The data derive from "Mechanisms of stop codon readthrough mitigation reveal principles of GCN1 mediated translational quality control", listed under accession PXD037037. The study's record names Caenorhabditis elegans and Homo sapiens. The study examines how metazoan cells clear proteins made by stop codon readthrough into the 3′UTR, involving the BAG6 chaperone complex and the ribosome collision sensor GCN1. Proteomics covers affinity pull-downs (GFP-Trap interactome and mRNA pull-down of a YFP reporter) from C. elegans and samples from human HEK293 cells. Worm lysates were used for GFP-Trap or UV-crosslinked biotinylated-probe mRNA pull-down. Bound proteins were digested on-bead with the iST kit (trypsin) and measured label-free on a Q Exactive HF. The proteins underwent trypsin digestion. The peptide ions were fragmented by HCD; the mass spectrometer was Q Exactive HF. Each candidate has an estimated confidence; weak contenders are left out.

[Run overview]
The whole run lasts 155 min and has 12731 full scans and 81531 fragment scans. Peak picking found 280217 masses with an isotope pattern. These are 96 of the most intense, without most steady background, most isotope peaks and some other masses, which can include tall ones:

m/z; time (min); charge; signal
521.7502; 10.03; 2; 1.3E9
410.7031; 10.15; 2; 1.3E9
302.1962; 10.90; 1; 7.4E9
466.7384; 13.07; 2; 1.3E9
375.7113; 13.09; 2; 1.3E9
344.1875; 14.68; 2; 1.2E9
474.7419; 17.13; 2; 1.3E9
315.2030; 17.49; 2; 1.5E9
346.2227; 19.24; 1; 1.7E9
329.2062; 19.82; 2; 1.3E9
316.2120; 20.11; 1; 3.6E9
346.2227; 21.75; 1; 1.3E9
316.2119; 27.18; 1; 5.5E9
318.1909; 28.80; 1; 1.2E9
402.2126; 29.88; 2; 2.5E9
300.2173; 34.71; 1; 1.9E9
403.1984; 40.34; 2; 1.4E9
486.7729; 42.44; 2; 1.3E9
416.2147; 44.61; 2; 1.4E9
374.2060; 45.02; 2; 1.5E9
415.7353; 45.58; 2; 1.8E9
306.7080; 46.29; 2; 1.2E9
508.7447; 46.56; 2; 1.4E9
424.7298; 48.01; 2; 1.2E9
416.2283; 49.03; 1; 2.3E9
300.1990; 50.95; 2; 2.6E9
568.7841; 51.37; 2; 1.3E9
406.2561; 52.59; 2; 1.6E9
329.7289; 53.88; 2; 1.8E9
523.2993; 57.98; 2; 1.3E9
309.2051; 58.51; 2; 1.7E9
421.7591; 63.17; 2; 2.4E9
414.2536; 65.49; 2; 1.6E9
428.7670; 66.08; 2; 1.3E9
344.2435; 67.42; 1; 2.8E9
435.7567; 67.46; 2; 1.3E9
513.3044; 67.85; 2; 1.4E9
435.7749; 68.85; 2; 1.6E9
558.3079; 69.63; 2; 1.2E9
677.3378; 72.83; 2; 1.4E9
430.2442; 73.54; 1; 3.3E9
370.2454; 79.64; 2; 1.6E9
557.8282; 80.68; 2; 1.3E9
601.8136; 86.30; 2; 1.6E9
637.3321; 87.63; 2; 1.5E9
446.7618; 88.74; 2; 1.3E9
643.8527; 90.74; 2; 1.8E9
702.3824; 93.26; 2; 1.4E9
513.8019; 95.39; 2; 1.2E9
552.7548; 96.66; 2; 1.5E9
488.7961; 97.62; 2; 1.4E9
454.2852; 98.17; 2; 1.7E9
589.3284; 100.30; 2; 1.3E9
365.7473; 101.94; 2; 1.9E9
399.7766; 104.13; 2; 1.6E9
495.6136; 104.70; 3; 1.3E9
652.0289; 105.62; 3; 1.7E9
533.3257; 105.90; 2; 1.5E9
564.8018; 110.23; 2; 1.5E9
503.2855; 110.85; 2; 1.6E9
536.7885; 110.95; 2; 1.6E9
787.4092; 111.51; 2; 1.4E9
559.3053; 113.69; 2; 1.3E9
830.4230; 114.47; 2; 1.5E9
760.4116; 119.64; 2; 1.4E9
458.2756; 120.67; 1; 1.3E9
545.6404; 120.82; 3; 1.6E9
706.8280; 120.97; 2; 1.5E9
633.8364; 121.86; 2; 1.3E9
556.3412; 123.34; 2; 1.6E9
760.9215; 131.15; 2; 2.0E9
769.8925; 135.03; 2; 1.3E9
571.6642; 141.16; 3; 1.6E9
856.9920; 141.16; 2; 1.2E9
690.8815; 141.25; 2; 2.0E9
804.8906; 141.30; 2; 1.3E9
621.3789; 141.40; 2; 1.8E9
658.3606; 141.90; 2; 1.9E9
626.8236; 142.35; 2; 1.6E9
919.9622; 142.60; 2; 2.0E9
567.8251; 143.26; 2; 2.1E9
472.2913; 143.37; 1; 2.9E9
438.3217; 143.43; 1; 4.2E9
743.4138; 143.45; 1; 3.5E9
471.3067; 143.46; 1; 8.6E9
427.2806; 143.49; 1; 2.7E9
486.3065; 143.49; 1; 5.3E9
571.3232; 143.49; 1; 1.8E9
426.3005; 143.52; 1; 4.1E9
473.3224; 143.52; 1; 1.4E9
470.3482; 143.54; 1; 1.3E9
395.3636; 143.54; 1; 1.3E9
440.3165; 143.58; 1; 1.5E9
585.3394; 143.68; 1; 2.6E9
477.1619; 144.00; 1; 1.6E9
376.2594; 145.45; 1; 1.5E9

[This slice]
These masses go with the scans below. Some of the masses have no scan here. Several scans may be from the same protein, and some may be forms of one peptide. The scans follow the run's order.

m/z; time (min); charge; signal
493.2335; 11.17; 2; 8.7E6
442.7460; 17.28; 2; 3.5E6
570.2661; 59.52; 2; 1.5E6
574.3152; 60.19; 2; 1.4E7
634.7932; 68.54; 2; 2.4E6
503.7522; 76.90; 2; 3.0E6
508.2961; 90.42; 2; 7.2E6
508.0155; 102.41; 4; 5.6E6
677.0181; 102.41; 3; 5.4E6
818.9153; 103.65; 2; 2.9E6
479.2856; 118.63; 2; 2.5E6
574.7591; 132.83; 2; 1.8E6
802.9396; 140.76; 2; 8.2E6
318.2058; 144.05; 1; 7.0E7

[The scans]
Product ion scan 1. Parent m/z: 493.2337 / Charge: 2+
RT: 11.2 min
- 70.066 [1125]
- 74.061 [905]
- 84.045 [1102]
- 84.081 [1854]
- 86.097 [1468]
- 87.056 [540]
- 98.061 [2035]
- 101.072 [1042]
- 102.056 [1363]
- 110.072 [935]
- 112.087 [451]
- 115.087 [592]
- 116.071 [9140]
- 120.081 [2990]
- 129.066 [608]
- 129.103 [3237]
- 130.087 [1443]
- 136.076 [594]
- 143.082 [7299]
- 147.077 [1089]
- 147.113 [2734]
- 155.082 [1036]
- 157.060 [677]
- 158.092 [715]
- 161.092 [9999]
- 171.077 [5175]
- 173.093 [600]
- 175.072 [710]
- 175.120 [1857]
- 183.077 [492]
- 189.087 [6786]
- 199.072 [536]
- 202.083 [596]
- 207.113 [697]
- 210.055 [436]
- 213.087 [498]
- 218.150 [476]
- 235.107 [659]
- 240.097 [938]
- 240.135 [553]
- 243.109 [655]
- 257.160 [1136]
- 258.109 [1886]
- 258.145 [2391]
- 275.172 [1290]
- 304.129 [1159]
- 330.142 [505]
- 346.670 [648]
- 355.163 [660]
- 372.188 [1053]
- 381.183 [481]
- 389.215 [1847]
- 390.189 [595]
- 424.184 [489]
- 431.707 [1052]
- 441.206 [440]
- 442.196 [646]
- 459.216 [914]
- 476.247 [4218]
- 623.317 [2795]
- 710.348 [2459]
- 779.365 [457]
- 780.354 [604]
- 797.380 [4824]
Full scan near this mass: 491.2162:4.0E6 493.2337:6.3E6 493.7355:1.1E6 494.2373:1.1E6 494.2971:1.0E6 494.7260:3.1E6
Interpreted peaks:
y1+ 147.11
y2+ 275.17
y3+ 389.22
y4+ 476.25
y5+ 623.32
y6+ 710.35
y7+ 797.38
b2+ 189.09
y1-H2O+ 129.10
y1-NH3+ 130.09
y2-H2O+ 257.16
y2-NH3+ 258.15
y3-NH3+ 372.19
y4-NH3+ 459.22
y6-H2O++ 346.67
y7-H2O+ 779.37
y7-NH3+ 780.35
y7-H2O++ 390.19
y8-NH3++ 441.21
b2-H2O+ 171.08
b3-H2O+ 258.11
a2+ 161.09
int(SS-CO) 147.08
int(SS-H2O) 157.06
int(SS) 175.07
int(SN) 202.08
int(SF-CO) 207.11
int(SF) 235.11
int(NQ) 243.11
int(SNQ) 330.14
imm. T 74.06
imm. Q-NH3 84.05
imm. K-NH3 84.08
imm. N 87.06
imm. Q 101.07
imm. F 120.08
Top candidate: STSSFSNQK
Chance of being right: 0.99
Protein: DUF4440 domain-containing protein (CELE_Y105C5B.5, Q9U315)

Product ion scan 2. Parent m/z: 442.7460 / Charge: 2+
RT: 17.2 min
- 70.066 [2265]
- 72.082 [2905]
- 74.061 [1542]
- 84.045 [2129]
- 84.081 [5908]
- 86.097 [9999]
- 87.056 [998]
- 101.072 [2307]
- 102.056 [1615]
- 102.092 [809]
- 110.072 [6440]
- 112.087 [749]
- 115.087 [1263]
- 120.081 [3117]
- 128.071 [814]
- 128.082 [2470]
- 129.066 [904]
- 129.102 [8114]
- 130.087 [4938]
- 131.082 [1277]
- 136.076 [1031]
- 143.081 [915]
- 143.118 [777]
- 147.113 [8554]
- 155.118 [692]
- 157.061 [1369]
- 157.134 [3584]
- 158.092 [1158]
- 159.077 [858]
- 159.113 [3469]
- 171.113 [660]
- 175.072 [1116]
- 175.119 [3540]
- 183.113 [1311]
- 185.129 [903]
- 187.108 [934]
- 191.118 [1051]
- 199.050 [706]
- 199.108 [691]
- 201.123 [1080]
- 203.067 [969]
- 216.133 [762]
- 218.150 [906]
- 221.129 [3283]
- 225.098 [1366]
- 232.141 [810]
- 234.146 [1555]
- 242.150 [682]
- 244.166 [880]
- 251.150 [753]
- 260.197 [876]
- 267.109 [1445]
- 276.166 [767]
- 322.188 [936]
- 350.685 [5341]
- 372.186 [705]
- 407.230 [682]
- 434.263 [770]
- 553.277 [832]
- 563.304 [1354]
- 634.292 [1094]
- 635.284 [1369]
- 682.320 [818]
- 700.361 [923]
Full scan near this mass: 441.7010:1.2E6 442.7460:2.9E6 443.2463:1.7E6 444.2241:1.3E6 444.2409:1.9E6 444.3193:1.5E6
Interpreted peaks:
y1+ 147.11
y2+ 234.15
y4+ 434.26
y5+ 563.30
y6+ 700.36
y6++ 350.69
y7++ 407.23
b2+ 185.13
b3+ 322.19
y1-H2O+ 129.10
y1-NH3+ 130.09
y2-H2O+ 216.13
a2+ 157.13
imm. E-H2O 84.05
imm. K-NH3 84.08
imm. L/I 86.10
imm. E 102.06
imm. H 110.07
Top candidate: ALHESLSK
Chance of being right: 0.99
Protein: Extracellular serine/threonine protein kinase CeFam20 (famk-1, Q9XTW2)

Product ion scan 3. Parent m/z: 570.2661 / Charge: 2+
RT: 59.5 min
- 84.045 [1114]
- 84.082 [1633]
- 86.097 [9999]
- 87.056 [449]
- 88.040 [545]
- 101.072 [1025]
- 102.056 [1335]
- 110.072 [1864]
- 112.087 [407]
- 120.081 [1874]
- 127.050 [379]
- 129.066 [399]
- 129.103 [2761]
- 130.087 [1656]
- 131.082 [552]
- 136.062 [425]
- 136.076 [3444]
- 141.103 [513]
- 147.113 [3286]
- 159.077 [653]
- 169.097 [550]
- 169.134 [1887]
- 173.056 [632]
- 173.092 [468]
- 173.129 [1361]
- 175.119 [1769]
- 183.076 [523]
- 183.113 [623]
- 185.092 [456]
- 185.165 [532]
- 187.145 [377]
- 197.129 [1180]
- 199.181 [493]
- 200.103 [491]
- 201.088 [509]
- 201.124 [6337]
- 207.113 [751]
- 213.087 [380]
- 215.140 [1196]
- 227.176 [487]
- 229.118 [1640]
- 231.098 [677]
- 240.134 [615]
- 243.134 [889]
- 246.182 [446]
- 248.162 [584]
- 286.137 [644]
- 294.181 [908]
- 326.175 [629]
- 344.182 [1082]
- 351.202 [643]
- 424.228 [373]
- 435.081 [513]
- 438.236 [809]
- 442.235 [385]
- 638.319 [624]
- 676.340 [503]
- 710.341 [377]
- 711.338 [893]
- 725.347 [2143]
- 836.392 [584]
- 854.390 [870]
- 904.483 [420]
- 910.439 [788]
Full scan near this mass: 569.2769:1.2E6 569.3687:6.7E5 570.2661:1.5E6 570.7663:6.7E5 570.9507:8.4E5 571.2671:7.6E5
Interpreted peaks:
y1+ 147.11
y2+ 294.18
y3+ 351.20
y4+ 438.24
y6+ 638.32
y7+ 725.35
y8+ 854.39
b2+ 173.06
b3+ 286.14
y1-H2O+ 129.10
y1-NH3+ 130.09
imm. E-H2O 84.05
imm. K-NH3 84.08
imm. L/I 86.10
imm. D 88.04
imm. E 102.06
imm. F 120.08
Top candidate: GDLESAESGFK
Chance of being right: 0.99
Protein: TPR_REGION domain-containing protein (ddl-3, Q9XW00)

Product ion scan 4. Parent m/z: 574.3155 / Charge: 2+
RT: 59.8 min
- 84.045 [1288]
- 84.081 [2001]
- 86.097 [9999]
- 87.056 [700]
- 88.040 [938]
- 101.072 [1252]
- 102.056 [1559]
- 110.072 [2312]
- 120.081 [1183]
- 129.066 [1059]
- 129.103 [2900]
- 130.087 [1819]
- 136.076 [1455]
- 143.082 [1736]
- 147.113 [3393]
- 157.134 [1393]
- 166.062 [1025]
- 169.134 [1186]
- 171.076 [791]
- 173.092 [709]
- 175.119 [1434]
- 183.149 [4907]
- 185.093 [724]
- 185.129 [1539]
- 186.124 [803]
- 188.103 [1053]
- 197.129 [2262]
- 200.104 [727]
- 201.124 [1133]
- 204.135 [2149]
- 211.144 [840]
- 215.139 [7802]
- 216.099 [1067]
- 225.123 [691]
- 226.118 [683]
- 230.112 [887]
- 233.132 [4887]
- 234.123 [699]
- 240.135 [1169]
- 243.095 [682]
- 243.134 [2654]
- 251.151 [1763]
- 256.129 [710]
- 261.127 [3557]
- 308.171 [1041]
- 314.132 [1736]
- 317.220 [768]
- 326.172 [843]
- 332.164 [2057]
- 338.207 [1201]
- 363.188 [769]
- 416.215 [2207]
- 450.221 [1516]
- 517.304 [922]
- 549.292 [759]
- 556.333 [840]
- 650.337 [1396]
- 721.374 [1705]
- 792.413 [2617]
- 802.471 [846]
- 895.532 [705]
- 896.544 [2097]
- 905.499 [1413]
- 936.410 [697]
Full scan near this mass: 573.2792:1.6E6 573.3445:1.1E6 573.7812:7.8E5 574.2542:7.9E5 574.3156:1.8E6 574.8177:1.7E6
Interpreted peaks:
y1+ 147.11
y3+ 363.19
y4+ 450.22
y5+ 549.29
y6+ 650.34
y7+ 721.37
y8+ 792.41
y9+ 905.50
b2+ 243.13
y1-H2O+ 129.10
y1-NH3+ 130.09
b2-H2O+ 225.12
b3-H2O+ 338.21
a1+ 102.06
a2+ 215.14
imm. E-H2O 84.05
imm. K-NH3 84.08
imm. L/I 86.10
Top candidate: EIIAATVSSEK
Chance of being right: 0.99
Protein: ATP-dependent DNA helicase (CELE_Y69H2.7, K8F7X9)

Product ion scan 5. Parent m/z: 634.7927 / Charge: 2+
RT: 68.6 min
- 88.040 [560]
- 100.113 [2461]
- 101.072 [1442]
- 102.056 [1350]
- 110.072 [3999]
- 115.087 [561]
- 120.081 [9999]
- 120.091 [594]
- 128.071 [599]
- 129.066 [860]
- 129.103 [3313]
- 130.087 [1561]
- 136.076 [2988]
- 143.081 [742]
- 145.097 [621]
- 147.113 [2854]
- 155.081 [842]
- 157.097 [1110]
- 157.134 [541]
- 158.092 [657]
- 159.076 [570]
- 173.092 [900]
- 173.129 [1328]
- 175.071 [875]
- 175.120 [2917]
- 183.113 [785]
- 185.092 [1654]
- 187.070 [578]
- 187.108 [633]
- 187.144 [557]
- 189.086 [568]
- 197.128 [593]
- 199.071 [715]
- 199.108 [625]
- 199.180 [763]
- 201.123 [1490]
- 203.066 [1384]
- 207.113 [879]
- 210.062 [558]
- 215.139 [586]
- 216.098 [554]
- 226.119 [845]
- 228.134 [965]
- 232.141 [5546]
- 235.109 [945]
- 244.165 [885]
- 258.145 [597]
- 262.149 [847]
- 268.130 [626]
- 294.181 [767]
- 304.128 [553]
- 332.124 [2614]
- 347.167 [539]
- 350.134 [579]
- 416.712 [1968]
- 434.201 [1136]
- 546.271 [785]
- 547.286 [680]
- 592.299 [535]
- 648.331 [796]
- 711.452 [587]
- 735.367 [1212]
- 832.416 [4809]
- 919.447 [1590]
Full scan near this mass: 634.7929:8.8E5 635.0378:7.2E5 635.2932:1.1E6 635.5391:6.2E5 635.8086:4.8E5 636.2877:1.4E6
Interpreted peaks:
y1+ 175.12
y2+ 232.14
y3+ 347.17
y4+ 434.20
y5+ 547.29
y6+ 648.33
y7+ 735.37
y8+ 832.42
y8++ 416.71
y9+ 919.45
b2+ 203.07
b3+ 350.13
y1-NH3+ 158.09
b3-H2O+ 332.12
a1+ 88.04
a2+ 175.07
int(SP-CO) 157.10
int(LS-CO) 173.13
int(LS-H2O) 183.11
int(SP) 185.09
int(TL-CO) 187.14
int(ST) 189.09
int(TL-H2O) 197.13
int(LS) 201.12
int(SF-CO) 207.11
int(TL) 215.14
int(SF) 235.11
imm. F 120.08
Top candidate: DSFSPSTLSN[+0.9840]GR
Chance of being right: 0.99
Protein: Palmitoyl-CoA hydrolase (C17C3.1, Q9BIA9)

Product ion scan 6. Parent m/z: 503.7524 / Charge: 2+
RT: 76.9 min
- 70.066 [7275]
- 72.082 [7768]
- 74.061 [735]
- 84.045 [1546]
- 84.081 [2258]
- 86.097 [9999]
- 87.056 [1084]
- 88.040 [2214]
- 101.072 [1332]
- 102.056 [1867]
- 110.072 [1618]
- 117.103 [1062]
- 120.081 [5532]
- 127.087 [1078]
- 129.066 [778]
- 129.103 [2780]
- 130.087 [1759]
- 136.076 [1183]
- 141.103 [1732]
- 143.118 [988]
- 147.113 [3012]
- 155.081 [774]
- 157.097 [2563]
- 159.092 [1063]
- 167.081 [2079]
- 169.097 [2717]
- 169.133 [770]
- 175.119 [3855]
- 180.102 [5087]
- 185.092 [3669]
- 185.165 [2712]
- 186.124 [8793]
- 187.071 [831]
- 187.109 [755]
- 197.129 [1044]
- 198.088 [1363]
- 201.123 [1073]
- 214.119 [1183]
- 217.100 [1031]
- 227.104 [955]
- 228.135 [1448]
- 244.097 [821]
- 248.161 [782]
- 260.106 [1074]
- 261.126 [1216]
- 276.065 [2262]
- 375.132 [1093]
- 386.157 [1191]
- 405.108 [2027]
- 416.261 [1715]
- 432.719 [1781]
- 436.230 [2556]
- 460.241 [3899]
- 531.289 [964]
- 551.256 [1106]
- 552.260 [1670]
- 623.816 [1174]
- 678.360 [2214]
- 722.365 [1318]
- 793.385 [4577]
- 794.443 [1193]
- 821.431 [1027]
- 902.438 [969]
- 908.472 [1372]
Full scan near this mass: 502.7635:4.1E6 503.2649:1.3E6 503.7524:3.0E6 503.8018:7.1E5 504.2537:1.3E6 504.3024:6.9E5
Interpreted peaks:
y1+ 175.12
y3+ 416.26
y4+ 531.29
y5+ 678.36
y6+ 793.39
b2+ 214.12
a1+ 87.06
a2+ 186.12
imm. V 72.08
imm. Q-NH3 84.05
imm. L/I 86.10
imm. D 88.04
imm. Q 101.07
imm. F 120.08
Top candidate: NVDFDQLR
Chance of being right: 0.98
Protein: Extracellular serine/threonine protein kinase CeFam20 (famk-1, Q9XTW2)

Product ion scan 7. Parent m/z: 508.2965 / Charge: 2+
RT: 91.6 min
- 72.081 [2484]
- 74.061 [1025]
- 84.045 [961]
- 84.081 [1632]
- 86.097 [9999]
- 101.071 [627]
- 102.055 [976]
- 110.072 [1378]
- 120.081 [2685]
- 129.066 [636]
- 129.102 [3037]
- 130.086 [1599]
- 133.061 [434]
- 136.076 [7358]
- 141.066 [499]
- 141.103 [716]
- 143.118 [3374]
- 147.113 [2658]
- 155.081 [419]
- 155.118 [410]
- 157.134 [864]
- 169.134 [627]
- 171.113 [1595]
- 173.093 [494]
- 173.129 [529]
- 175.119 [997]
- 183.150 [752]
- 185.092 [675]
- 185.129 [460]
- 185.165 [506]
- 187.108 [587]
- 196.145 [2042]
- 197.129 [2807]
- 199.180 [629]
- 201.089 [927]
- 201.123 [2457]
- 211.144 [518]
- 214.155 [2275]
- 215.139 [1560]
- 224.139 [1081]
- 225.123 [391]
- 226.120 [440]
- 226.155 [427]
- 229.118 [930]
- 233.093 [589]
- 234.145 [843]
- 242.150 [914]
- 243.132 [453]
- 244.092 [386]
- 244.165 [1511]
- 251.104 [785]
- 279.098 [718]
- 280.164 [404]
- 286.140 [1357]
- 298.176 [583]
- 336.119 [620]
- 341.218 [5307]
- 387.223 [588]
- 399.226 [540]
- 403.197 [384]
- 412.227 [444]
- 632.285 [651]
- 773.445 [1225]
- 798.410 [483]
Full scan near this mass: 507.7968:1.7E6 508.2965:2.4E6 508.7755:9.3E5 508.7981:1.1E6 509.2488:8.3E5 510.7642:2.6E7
Interpreted peaks:
y1+ 147.11
y2+ 234.15
y7+ 773.45
y7++ 387.22
b2+ 242.15
y1-H2O+ 129.10
y1-NH3+ 130.09
b2-H2O+ 224.14
b2-NH3+ 225.12
a1+ 101.07
a2+ 214.16
int(LPS-H2O) 280.16
int(LPS) 298.18
imm. E-H2O 84.05
imm. K-NH3 84.08
imm. L/I 86.10
imm. E 102.06
Top candidate: QLPSLLESK at M+1
Chance of being right: 0.35
Competing matches: YDGIILPPK - 0.25
The evidence is split between these peptides.
Protein: ATP-dependent DNA helicase (CELE_Y69H2.7, K8F7X9), if the peptide is right

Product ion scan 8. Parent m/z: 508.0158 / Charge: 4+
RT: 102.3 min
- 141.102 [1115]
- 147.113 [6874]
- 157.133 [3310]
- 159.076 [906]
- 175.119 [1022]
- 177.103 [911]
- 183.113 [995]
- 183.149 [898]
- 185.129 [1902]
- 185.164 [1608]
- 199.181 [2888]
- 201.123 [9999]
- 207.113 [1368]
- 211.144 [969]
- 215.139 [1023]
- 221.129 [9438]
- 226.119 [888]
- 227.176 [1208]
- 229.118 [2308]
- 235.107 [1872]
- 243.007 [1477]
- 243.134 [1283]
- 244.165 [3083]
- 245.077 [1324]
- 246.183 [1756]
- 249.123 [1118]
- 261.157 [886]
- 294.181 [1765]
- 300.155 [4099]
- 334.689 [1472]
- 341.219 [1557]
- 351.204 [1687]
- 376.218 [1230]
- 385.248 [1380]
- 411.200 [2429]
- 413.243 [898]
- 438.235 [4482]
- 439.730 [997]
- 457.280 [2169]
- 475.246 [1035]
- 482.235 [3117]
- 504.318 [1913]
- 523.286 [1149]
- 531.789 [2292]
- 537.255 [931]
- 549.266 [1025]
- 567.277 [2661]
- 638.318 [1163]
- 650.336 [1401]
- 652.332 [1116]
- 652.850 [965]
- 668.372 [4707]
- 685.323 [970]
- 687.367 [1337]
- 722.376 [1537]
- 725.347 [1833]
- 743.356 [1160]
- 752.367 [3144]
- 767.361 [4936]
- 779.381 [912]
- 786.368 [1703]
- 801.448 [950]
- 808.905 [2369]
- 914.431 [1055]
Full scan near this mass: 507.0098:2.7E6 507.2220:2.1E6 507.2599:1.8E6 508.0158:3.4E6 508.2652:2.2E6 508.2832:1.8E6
Compared with scan 3, this peptide measures about 889.52 Da heavier. Recurring here: that scan's y1+, y2+, y3+, y4+, y6+ and y7+.
Interpreted peaks:
y1+ 147.11
y2+ 294.18
y3+ 351.20
y4+ 438.24
y5+ 567.28
y6+ 638.32
y7+ 725.35
y14++ 752.37
y15++ 808.91
b2+ 185.13
b3+ 300.16
b4+ 413.24
b10++ 531.79
b12++ 652.85
y5-H2O+ 549.27
y14-H2O++ 743.36
b13-H2O++ 687.37
a2+ 157.13
Top candidate: LADILAHRGDLESAESGFK
Chance of being right: 0.99
Protein: TPR_REGION domain-containing protein (ddl-3, Q9XW00)

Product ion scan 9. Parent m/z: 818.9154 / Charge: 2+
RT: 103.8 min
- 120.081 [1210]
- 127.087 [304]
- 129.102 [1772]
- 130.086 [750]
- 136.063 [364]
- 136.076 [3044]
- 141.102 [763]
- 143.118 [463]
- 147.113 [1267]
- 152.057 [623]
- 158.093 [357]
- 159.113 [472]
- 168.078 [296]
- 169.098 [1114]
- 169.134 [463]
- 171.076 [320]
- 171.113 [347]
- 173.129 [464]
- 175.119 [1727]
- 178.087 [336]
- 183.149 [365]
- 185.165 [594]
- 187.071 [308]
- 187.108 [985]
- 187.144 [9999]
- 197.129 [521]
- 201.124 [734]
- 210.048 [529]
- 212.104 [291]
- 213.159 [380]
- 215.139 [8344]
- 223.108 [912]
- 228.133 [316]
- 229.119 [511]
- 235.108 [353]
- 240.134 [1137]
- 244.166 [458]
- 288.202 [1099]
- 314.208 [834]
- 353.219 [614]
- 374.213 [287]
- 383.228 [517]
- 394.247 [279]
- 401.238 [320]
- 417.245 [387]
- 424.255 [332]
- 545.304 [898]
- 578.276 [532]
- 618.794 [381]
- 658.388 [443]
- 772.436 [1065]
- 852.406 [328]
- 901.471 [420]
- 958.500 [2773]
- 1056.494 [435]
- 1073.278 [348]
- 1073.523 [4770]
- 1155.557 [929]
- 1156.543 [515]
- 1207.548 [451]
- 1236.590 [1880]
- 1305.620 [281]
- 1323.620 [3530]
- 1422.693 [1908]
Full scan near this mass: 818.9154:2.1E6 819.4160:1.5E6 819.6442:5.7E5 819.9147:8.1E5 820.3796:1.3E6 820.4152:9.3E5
Interpreted peaks:
y1+ 175.12
y2+ 288.20
y3+ 417.25
y4+ 545.30
y5+ 658.39
y6+ 772.44
y7+ 901.47
y8+ 958.50
y9+ 1073.52
y10+ 1236.59
y10++ 618.79
y11+ 1323.62
y12+ 1422.69
b2+ 215.14
b3+ 314.21
b4+ 401.24
y1-NH3+ 158.09
y9-NH3+ 1056.49
y11-H2O+ 1305.62
b2-H2O+ 197.13
b4-H2O+ 383.23
a2+ 187.14
int(VS-CO) 159.11
int(VS-H2O) 169.10
int(IV-CO) 185.17
int(GE) 187.07
int(VS) 187.11
int(IV) 213.16
int(NL) 228.13
imm. Y 136.08
Top candidate: TIVSYN[+0.9840]GENLQELR
Chance of being right: 0.99
Protein: Probable UDP-N-acetylglucosamine pyrophosphorylase (C36A4.4, Q18493)

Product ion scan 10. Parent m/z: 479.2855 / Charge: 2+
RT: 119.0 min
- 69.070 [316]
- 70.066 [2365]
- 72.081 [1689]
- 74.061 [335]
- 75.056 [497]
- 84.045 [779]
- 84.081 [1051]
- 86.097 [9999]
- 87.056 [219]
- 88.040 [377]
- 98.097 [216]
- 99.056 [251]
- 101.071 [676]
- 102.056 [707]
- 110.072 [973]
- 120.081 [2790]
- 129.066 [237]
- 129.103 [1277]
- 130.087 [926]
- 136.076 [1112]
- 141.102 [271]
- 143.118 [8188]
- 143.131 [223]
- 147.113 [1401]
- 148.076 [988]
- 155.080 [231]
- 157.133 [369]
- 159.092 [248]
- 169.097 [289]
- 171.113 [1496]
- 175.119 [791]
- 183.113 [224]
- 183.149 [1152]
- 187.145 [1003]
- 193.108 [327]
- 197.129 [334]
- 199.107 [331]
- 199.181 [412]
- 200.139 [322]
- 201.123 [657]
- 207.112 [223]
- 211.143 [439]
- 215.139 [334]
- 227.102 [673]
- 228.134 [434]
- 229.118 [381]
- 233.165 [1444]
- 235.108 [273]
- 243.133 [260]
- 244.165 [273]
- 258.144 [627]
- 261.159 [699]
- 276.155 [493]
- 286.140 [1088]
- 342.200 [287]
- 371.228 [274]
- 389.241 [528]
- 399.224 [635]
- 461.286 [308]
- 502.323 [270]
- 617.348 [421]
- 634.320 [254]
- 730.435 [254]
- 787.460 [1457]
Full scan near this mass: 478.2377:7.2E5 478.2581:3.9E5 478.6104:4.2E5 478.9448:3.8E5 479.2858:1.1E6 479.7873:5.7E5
Interpreted peaks:
y1+ 147.11
y2+ 276.16
y3+ 389.24
y4+ 502.32
y5+ 617.35
y6+ 730.44
y7+ 787.46
b2+ 171.11
b3+ 228.13
y1-H2O+ 129.10
y1-NH3+ 130.09
y2-H2O+ 258.14
y3-H2O+ 371.23
a2+ 143.12
a3+ 200.14
int(ID-CO) 201.12
int(LE-CO) 215.14
int(ID) 229.12
int(LE) 243.13
int(GID) 286.14
int(IDL) 342.20
int(IGID) 399.22
imm. E-H2O 84.05
imm. K-NH3 84.08
imm. L/I 86.10
imm. D 88.04
imm. E 102.06
Top candidate: GIGIDLLEK
Chance of being right: 0.99
Protein: Col_cuticle_N domain-containing protein (CELE_K05F1.8, Q21245)

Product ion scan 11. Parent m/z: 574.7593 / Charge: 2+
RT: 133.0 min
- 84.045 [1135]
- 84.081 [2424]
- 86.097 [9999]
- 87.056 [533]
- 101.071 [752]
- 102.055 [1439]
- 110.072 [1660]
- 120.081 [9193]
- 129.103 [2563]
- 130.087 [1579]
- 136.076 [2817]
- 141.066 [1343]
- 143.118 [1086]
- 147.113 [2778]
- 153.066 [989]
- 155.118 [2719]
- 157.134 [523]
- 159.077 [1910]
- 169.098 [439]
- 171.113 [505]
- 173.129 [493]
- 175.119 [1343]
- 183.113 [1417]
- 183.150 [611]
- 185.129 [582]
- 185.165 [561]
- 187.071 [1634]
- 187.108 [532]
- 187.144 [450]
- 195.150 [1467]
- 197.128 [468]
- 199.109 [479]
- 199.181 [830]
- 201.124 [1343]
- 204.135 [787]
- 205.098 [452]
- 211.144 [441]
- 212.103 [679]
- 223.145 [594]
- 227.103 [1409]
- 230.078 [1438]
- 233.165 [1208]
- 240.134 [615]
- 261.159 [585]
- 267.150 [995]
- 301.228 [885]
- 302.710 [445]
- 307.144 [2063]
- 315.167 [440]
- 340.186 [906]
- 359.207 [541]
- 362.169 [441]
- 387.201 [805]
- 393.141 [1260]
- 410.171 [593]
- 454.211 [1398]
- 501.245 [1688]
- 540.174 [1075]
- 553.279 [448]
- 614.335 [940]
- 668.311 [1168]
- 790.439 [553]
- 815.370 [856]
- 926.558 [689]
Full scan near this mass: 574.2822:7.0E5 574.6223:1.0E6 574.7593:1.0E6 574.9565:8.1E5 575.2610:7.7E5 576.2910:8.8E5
Interpreted peaks:
y1+ 147.11
y2+ 307.14
y3+ 454.21
y4+ 553.28
y5+ 668.31
y6+ 815.37
b2+ 187.07
y1-H2O+ 129.10
y1-NH3+ 130.09
a2+ 159.08
int(FDV) 362.17
int(FFD) 410.17
imm. E-H2O 84.05
imm. K-NH3 84.08
imm. E 102.06
imm. F 120.08
Top candidate: GEFFDVFC[+57.0215]K
Chance of being right: 0.99
Protein: Histone-lysine N-methyltransferase set-18 (set-18, Q8I4F7)

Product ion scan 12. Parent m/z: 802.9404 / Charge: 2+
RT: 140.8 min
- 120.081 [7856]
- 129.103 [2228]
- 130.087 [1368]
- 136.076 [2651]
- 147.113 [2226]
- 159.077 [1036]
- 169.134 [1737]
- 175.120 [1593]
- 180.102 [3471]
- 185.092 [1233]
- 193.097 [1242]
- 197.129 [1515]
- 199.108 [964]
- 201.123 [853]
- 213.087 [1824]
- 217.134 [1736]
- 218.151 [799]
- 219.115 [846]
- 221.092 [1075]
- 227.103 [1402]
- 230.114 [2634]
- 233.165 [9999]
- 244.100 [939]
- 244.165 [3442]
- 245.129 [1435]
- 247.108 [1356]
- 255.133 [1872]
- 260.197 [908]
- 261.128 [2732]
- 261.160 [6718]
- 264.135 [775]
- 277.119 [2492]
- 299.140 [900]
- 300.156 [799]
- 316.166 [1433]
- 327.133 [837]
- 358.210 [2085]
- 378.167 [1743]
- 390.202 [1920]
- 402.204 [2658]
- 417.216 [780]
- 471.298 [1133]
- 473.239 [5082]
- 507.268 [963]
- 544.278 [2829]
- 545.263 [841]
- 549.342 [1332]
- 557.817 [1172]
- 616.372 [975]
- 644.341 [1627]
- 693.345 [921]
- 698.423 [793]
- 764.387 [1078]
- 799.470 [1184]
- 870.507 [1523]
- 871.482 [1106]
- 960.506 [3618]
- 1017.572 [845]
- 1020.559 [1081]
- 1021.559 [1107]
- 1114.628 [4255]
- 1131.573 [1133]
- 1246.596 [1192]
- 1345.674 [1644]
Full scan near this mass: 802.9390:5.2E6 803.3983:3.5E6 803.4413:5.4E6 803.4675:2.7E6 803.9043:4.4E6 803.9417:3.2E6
Interpreted peaks:
y1+ 147.11
y2+ 244.17
y3+ 358.21
y4+ 471.30
y6+ 698.42
y7+ 799.47
y8+ 870.51
y9+ 1017.57
y10+ 1114.63
y10++ 557.82
b2+ 261.16
b3+ 390.20
y1-H2O+ 129.10
y1-NH3+ 130.09
b4-H2O+ 473.24
a2+ 233.17
int(TP) 199.11
int(PF-CO) 217.13
int(FA) 219.12
int(TQ) 230.11
int(PF) 245.13
int(FE) 277.12
int(PFA) 316.17
int(FET) 378.17
int(TPFA) 417.22
int(PFATQV) 644.34
imm. F 120.08
Top candidate: IFETPFATQVLNPK
Chance of being right: 0.99
Protein: Histone-lysine N-methyltransferase set-18 (set-18, Q8I4F7)

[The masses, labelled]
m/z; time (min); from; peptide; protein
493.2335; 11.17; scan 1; STSSFSNQK; DUF4440 domain-containing protein (Q9U315)
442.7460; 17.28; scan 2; ALHESLSK; famk-1
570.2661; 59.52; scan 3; GDLESAESGFK; ddl-3
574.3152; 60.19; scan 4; EIIAATVSSEK; ATP-dependent DNA helicase (K8F7X9)
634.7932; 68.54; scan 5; DSFSPSTLSN[+0.9840]GR; C17C3.1
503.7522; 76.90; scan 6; NVDFDQLR; famk-1
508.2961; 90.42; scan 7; QLPSLLESK at M+1 (only a guess); ATP-dependent DNA helicase (K8F7X9), if the peptide is right
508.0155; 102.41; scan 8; LADILAHRGDLESAESGFK; ddl-3
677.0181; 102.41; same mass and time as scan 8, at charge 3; LADILAHRGDLESAESGFK; ddl-3
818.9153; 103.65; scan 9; TIVSYN[+0.9840]GENLQELR; C36A4.4
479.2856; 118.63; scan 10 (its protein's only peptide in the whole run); GIGIDLLEK; Col_cuticle_N domain-containing protein (Q21245) (rests on one peptide)
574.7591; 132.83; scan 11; GEFFDVFC[+57.0215]K; set-18
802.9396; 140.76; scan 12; IFETPFATQVLNPK; set-18
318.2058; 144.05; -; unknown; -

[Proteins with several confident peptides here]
- Scans 2 and 6: 2 peptides of Extracellular serine/threonine protein kinase CeFam20 (famk-1, Q9XTW2). These scans cover residues 99-106 and 433-440 of its 512 residues.
- Scans 3 and 8: 2 peptides of TPR_REGION domain-containing protein (ddl-3, Q9XW00). These scans cover residues 183-201 of its 396 residues.
- Scans 11 and 12: 2 peptides of Histone-lysine N-methyltransferase set-18 (set-18, Q8I4F7). These scans cover residues 31-44 and 172-180 of its 507 residues.